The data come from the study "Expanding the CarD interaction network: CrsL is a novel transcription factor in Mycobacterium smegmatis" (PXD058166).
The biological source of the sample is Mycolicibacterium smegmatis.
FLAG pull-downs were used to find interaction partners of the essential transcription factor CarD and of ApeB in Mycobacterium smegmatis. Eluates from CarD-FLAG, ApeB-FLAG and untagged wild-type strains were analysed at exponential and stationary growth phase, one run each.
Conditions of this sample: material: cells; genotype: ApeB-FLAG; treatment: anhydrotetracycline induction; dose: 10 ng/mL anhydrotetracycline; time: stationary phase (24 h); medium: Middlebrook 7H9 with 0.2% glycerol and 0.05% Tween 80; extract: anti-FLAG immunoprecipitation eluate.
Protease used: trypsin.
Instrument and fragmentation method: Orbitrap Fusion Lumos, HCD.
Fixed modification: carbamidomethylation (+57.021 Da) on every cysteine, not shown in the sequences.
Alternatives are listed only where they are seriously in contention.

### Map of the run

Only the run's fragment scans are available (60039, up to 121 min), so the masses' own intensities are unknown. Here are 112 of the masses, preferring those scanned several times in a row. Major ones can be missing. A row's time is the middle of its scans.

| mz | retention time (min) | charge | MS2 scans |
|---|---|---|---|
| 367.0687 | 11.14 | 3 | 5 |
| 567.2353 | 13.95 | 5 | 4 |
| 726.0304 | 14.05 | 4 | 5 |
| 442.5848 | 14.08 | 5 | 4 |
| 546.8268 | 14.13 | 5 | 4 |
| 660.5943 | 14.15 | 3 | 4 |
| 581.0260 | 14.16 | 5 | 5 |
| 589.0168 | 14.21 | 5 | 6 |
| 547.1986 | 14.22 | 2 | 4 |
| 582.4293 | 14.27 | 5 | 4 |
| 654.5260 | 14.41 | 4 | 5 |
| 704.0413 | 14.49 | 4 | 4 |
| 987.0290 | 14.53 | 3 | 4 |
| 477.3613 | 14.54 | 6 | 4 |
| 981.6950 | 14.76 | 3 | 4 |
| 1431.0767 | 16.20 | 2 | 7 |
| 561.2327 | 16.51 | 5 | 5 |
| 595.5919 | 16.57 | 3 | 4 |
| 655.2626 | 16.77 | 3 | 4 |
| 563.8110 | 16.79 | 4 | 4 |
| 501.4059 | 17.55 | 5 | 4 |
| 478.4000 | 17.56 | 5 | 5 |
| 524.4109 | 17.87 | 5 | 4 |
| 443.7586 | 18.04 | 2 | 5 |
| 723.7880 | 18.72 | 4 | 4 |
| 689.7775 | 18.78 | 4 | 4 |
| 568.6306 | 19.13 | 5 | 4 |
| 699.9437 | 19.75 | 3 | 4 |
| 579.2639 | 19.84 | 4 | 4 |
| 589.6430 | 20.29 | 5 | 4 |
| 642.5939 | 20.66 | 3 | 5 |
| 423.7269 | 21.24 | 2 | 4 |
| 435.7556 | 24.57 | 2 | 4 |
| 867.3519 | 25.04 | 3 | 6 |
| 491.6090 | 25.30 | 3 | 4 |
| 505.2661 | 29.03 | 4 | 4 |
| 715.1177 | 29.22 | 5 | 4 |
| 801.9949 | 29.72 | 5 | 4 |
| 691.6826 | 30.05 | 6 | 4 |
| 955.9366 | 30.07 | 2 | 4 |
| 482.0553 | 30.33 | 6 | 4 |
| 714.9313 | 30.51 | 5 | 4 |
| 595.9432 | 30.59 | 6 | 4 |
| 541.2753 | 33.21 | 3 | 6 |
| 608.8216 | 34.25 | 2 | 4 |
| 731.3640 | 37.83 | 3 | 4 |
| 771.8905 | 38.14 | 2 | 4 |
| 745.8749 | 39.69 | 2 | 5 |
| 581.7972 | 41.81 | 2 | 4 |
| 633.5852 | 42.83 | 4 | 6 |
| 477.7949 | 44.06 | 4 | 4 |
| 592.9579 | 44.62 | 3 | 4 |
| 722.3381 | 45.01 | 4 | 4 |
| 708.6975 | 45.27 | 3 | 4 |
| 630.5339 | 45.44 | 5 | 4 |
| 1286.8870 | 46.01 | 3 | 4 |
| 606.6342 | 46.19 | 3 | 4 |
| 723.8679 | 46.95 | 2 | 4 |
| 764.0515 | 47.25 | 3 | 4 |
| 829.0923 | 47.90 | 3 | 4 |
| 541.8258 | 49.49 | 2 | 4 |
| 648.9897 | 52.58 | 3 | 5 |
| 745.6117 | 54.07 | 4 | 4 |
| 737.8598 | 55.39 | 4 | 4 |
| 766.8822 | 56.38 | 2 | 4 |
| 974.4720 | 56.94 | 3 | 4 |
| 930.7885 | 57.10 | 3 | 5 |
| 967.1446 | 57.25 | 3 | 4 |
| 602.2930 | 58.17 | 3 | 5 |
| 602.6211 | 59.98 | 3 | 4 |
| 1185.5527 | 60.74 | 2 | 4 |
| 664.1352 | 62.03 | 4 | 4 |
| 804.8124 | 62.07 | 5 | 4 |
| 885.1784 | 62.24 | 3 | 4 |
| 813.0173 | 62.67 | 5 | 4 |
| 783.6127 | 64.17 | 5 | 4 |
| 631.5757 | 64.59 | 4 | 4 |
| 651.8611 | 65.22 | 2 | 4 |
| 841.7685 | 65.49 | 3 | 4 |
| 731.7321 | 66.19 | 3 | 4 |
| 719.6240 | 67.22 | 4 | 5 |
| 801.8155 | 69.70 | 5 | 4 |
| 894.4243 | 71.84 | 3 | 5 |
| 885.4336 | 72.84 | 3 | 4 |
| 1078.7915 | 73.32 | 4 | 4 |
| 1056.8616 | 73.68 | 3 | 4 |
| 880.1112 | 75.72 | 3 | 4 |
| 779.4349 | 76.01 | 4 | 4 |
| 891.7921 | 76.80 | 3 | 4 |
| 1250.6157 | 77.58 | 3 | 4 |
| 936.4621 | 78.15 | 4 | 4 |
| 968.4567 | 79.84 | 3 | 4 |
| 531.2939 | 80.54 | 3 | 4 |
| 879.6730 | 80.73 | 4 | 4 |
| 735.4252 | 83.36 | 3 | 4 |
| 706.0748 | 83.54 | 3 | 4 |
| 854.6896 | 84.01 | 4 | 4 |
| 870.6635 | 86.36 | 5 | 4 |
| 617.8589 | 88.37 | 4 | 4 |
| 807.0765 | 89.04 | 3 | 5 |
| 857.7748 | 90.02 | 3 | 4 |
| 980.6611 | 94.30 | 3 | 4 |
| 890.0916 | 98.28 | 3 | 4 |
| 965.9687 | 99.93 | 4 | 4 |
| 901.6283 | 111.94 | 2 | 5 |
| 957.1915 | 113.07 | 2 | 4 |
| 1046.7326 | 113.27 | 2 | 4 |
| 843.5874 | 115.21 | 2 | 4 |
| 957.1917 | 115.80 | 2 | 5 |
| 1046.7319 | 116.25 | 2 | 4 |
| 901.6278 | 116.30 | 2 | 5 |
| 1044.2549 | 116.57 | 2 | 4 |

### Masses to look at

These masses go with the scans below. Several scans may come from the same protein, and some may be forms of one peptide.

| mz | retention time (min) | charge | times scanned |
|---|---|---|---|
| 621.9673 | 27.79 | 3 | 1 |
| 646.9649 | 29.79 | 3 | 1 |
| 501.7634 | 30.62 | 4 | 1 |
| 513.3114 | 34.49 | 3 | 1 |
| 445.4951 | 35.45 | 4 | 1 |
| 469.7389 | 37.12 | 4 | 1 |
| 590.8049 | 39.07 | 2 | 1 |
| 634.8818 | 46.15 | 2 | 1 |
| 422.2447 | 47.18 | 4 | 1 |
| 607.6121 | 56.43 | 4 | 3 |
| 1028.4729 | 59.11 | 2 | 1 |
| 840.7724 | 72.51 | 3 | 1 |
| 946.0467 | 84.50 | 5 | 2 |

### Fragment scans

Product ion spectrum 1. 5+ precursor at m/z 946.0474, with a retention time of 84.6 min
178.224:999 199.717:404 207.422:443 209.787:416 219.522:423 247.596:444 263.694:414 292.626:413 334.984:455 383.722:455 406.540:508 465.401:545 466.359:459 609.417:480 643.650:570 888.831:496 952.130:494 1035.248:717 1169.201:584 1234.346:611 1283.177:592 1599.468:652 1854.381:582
First choice: unassigned

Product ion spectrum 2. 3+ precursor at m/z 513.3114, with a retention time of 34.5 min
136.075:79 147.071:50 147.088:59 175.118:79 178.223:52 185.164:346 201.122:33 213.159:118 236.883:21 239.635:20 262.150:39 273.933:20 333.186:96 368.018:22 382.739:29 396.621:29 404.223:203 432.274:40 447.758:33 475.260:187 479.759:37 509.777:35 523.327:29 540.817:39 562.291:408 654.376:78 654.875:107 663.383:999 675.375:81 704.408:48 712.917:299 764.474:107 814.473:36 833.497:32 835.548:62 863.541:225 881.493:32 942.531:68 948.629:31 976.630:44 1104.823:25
First choice: IVNLRPAVLSAAASR - 99%
From: Salicylate hydroxylase (MSMEG_4641, A0R165)
Annotated peaks: 175.118 -> y1+; 262.150 -> y2+; 333.186 -> y3+; 404.223 -> y4+; 475.260 -> y5+; 562.291 -> y6+; 675.375 -> y7+; 942.531 -> y10+; 663.383 -> y13++; 712.917 -> y14++; 213.159 -> b2+; 764.474 -> b7+; 382.739 -> b7++; 863.541 -> b8+; 432.274 -> b8++; 976.630 -> b9+; 540.817 -> y11-H2O++; 654.376 -> y13-H2O++; 654.875 -> y13-NH3++; 704.408 -> y14-NH3++; 523.327 -> b10-H2O++; 185.164 -> a2+; 835.548 -> a8+; 948.629 -> a9+; 201.122 -> LS internal

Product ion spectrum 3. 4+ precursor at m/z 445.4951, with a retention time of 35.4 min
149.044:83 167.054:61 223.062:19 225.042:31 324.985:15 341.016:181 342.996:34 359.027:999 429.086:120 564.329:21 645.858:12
First choice: YLLDTLLERPM[+15.9949]SRR - 60%
From: Uncharacterized protein (MSMEI_3905, I7FNV1), if the peptide is right
Annotated peaks: no ion series assigned

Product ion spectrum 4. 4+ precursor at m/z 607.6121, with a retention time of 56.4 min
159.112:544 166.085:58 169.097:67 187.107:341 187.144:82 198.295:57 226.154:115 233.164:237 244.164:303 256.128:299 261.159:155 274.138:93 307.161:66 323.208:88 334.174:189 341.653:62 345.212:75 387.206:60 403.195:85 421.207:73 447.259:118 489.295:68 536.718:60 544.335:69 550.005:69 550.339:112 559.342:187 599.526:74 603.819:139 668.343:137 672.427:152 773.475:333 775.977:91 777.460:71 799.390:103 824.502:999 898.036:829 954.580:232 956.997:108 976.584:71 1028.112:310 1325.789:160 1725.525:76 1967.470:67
First choice: VSSVFIFPPKPKDVLTITLTPK - 99%
Annotated peaks: 244.164 -> y2+; 345.212 -> y3+; 559.342 -> y5+; 672.427 -> y6+; 773.475 -> y7+; 1325.789 -> y12+; 775.977 -> y14++; 824.502 -> y15++; 550.005 -> y15+++; 898.036 -> y16++; 954.580 -> y17++; 1028.112 -> y18++; 187.107 -> b2+; 274.138 -> b3+; 226.154 -> y2-H2O+; 169.097 -> b2-H2O+; 256.128 -> b3-H2O+; 159.112 -> a2+; 233.164 -> FI-CO internal; 261.159 -> FI internal; 323.208 -> PPK internal; 334.174 -> SVF internal; 421.207 -> SSVF internal; 447.259 -> SVFI internal; 550.339 -> y15+++ M+1

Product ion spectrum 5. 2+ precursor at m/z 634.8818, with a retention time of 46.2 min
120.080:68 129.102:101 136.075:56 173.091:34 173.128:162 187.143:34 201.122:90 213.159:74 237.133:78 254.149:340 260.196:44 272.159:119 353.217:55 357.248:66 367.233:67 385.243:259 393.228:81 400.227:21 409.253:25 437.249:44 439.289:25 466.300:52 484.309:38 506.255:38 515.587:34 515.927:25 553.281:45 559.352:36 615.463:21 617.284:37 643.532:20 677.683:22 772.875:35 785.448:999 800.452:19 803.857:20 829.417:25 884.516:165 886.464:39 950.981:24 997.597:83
First choice: ATVLVPEAVLTR - 90%
From: Salicylate hydroxylase (MSMEG_4641, A0R165)
Annotated peaks: 559.352 -> y5+; 785.448 -> y7+; 393.228 -> y7++; 884.516 -> y8+; 997.597 -> y9+; 173.091 -> b2+; 272.159 -> b3+; 385.243 -> b4+; 484.309 -> b5+; 254.149 -> b3-H2O+; 367.233 -> b4-H2O+; 466.300 -> b5-H2O+; 357.248 -> a4+; 173.128 -> TV-CO internal; 201.122 -> TV internal; 213.159 -> VL internal

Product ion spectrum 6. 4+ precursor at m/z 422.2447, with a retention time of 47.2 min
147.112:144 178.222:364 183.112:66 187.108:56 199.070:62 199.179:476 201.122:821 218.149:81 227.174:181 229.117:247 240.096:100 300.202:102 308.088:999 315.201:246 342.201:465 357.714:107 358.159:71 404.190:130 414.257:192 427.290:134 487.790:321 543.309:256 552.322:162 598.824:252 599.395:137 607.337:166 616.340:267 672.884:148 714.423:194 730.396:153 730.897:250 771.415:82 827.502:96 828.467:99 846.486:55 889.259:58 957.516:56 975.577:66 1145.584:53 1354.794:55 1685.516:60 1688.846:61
First choice: LLDLEQFLDRKPAK - 99%
From: Trehalose import ATP-binding protein SugC (MSMEI_5420, I7GEG9)
Annotated peaks: 147.112 -> y1+; 218.149 -> y2+; 315.201 -> y3+; 599.395 -> y5+; 300.202 -> y5++; 714.423 -> y6+; 357.714 -> y6++; 827.502 -> y7+; 414.257 -> y7++; 487.790 -> y8++; 616.340 -> y10++; 672.884 -> y11++; 730.396 -> y12++; 227.174 -> b2+; 342.201 -> b3+; 201.122 -> y2-NH3+; 543.309 -> y9-NH3++; 607.337 -> y10-H2O++; 199.179 -> a2+; 229.117 -> LD internal; 358.159 -> DLE internal; 730.897 -> y12++ M+1

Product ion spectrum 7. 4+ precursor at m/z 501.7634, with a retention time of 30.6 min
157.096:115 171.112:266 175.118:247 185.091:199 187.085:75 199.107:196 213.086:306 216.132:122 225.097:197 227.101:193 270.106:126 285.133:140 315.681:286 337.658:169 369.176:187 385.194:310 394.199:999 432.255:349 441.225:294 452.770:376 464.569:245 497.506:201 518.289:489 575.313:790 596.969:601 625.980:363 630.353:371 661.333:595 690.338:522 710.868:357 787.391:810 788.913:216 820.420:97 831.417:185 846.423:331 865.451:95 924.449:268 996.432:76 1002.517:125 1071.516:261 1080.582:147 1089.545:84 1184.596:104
First choice: KSPDGVVHLFHPDTGERI - 98%
From: Trehalose import ATP-binding protein SugC (MSMEI_5420, I7GEG9)
Annotated peaks: 575.313 -> y5+; 690.338 -> y6+; 787.391 -> y7+; 394.199 -> y7++; 924.449 -> y8+; 1071.516 -> y9+; 1184.596 -> y10+; 661.333 -> y11++; 441.225 -> y11+++; 710.868 -> y12++; 788.913 -> y14++; 846.423 -> y15++; 596.969 -> y16+++; 625.980 -> y17+++; 216.132 -> b2+; 157.096 -> b3++; 820.420 -> b8+; 1080.582 -> b10+; 385.194 -> y7-H2O++; 199.107 -> b2-NH3+; 497.506 -> p-NH3++++; 1002.517 -> p++; 185.091 -> SP internal; 213.086 -> PD internal; 270.106 -> PDG internal; 285.133 -> FH internal; 369.176 -> PDGV internal

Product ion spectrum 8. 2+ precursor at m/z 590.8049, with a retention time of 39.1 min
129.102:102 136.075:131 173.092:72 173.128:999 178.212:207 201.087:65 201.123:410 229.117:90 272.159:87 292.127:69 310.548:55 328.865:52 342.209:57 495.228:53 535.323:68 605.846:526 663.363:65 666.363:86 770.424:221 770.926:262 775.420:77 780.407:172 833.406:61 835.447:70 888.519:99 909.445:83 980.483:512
First choice: TVAENMGFALK - 99%
From: Trehalose import ATP-binding protein SugC (MSMEI_5420, I7GEG9)
Annotated peaks: 535.323 -> y5+; 666.363 -> y6+; 780.407 -> y7+; 909.445 -> y8+; 980.483 -> y9+; 201.123 -> b2+; 272.159 -> b3+; 129.102 -> y1-H2O+; 173.128 -> a2+; 173.092 -> AE-CO internal; 201.087 -> AE internal

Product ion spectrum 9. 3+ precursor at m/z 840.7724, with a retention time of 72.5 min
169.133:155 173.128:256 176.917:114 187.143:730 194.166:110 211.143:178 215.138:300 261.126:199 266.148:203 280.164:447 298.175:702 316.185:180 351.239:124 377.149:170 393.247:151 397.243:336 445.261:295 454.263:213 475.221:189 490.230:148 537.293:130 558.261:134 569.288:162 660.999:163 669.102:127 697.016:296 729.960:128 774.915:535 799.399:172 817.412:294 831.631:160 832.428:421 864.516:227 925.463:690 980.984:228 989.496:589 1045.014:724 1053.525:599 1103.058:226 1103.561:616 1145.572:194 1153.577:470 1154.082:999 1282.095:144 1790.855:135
First choice: TLTVQQWDTFLNGVFPLDRNR - 90%
From: Porin MspA (mspA, A0QR29) (or a close relative)
Annotated peaks: 445.261 -> y3+; 537.293 -> y9++; 774.915 -> y13++; 832.428 -> y14++; 925.463 -> y15++; 989.496 -> y16++; 1053.525 -> y17++; 1103.058 -> y18++; 1153.577 -> y19++; 215.138 -> b2+; 316.185 -> b3+; 980.984 -> y16-NH3++; 1045.014 -> y17-NH3++; 298.175 -> b3-H2O+; 397.243 -> b4-H2O+; 187.143 -> a2+; 211.143 -> PL internal; 1154.082 -> y19++ M+1

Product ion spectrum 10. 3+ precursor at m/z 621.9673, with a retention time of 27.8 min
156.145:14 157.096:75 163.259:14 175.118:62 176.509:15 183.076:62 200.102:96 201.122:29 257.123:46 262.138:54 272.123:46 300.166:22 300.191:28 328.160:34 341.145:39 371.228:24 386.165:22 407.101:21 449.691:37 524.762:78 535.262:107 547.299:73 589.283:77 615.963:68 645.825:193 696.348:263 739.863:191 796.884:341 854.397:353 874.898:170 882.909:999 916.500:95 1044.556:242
First choice: VGDNSTLELERDQMTR - 99%
From: Trehalose import ATP-binding protein SugC (MSMEI_5420, I7GEG9)
Annotated peaks: 175.118 -> y1+; 535.262 -> y4+; 524.762 -> y8++; 589.283 -> y9++; 645.825 -> y10++; 696.348 -> y11++; 739.863 -> y12++; 796.884 -> y13++; 854.397 -> y14++; 882.909 -> y15++; 157.096 -> b2+; 272.123 -> b3+; 386.165 -> b4+; 615.963 -> p-H2O+++
Probably mixed in: AQGAQQIQLMR [z=2] - 200.102 -> b2+; 257.123 -> b3+; 328.160 -> b4+; 547.299 -> y4+; 916.500 -> y7+; 1044.556 -> y9+

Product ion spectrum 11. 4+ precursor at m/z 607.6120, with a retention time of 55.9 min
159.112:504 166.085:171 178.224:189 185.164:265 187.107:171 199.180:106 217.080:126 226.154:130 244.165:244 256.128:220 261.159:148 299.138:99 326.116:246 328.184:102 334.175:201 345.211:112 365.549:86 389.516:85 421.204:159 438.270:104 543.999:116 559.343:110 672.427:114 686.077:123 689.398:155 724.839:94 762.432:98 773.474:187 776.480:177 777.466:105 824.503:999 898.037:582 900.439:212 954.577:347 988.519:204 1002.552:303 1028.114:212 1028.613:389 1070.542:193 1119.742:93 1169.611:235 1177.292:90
Same precursor as scan 4. Shared peaks include that scan's y3+, y5+, y6+, y7+, y15++, y16++, y17++ and y18++.
First choice: VSSVFIFPPKPKDVLTITLTPK - 90%
Annotated peaks: 244.165 -> y2+; 345.211 -> y3+; 559.343 -> y5+; 672.427 -> y6+; 773.474 -> y7+; 824.503 -> y15++; 898.037 -> y16++; 954.577 -> y17++; 1028.114 -> y18++; 187.107 -> b2+; 226.154 -> y2-H2O+; 328.184 -> y3-NH3+; 256.128 -> b3-H2O+; 159.112 -> a2+; 261.159 -> FI internal; 334.175 -> SVF internal; 421.204 -> SSVF internal; 1028.613 -> y18++ M+1

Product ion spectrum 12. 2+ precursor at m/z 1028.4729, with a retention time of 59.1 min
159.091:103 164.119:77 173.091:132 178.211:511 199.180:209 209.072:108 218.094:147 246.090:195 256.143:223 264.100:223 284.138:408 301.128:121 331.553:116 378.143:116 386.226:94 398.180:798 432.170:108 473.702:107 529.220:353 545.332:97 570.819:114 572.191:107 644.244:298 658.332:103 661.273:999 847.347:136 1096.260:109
First choice: LIASTGDSVTTYGEPWNMN - 90%
From: Porin MspA (mspA, A0QR29) (or a close relative)
Annotated peaks: 264.100 -> y2+; 378.143 -> y3+; 661.273 -> y5+; 847.347 -> y7+; 658.332 -> b7+; 246.090 -> y2-H2O+; 644.244 -> y5-NH3+; 199.180 -> a2+; 398.180 -> PWN internal; 432.170 -> WNM internal; 529.220 -> PWNM internal; 159.091 -> imm(W)

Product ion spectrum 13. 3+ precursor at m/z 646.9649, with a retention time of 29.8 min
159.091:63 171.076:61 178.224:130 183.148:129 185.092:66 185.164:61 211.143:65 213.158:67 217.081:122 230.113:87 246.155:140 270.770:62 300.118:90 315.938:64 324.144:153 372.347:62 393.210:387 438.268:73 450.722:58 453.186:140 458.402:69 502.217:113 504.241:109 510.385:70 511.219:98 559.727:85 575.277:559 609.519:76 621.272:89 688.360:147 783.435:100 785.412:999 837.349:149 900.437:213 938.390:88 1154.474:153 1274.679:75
First choice: WHEPATDTTDPIAEEAR - 99%
From: Integral membrane transporter (MSMEG_1023, A0QR84)
Annotated peaks: 246.155 -> y2+; 504.241 -> y4+; 575.277 -> y5+; 688.360 -> y6+; 785.412 -> y7+; 393.210 -> y7++; 900.437 -> y8+; 450.722 -> y8++; 324.144 -> b2+; 453.186 -> b3+; 621.272 -> b5+; 837.349 -> b7+; 938.390 -> b8+; 1154.474 -> b10+; 511.219 -> b9-H2O++; 183.148 -> PI-CO internal; 211.143 -> PI internal; 217.081 -> TD internal; 159.091 -> imm(W)

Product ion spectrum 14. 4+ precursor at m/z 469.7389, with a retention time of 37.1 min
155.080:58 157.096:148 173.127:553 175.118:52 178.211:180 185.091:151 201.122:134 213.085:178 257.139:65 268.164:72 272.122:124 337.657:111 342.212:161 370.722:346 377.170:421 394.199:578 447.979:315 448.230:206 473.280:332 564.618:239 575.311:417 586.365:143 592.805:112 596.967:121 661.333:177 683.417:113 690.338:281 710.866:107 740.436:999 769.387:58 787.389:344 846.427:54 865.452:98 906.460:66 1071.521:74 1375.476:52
Compared with scan 7, this peptide measures about 128.10 Da lighter. Recurring here: that scan's y6+, y7+, y7++, y9+, y11++, y12++, y15++ and y16+++.
First choice: SPDGVVHLFHPDTGERI - 99%
From: Trehalose import ATP-binding protein SugC (MSMEI_5420, I7GEG9)
Annotated peaks: 575.311 -> y5+; 690.338 -> y6+; 787.389 -> y7+; 394.199 -> y7++; 1071.521 -> y9+; 592.805 -> y10++; 661.333 -> y11++; 710.866 -> y12++; 846.427 -> y15++; 564.618 -> y15+++; 596.967 -> y16+++; 447.979 -> y16++++; 185.091 -> b2+; 769.387 -> y7-H2O+; 157.096 -> a2+; 272.122 -> a3+; 448.230 -> y16++++ M+1

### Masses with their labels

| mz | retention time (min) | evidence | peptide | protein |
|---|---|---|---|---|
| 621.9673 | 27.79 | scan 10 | VGDNSTLELERDQMTR | Trehalose import ATP-binding protein SugC (I7GEG9) |
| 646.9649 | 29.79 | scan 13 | WHEPATDTTDPIAEEAR | Integral membrane transporter (A0QR84) |
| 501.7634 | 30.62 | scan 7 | KSPDGVVHLFHPDTGERI | Trehalose import ATP-binding protein SugC (I7GEG9) |
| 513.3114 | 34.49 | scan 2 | IVNLRPAVLSAAASR | Salicylate hydroxylase (A0R165) |
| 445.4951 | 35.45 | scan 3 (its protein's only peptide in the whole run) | YLLDTLLERPM[+15.9949]SRR (uncertain) | Uncharacterized protein (I7FNV1), if the peptide is right (rests on one peptide) |
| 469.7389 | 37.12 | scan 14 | SPDGVVHLFHPDTGERI | Trehalose import ATP-binding protein SugC (I7GEG9) |
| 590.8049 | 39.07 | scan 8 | TVAENMGFALK | Trehalose import ATP-binding protein SugC (I7GEG9) |
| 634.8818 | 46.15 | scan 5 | ATVLVPEAVLTR | Salicylate hydroxylase (A0R165) |
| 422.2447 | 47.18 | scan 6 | LLDLEQFLDRKPAK | Trehalose import ATP-binding protein SugC (I7GEG9) |
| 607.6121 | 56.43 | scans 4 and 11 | VSSVFIFPPKPKDVLTITLTPK | - |
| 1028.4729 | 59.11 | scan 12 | LIASTGDSVTTYGEPWNMN | mspA (or a close relative) |
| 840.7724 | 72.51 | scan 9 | TLTVQQWDTFLNGVFPLDRNR | mspA (or a close relative) |
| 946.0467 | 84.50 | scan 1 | unknown | - |

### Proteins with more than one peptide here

- Scans 2 and 5: 2 peptides of Salicylate hydroxylase (MSMEG_4641, A0R165). These scans cover residues 341-367 of its 382 residues.
- Scans 6, 7, 8, 10 and 14: 5 peptides of Trehalose import ATP-binding protein SugC (MSMEI_5420, I7GEG9). These scans cover residues 93-103, 122-135, 255-270 and 344-361 of its 361 residues.
- Scans 9 and 12: 2 peptides of Porin MspA (mspA, A0QR29). These scans cover residues 42-62 and 193-211 of its 211 residues. Each could also come from a close relative.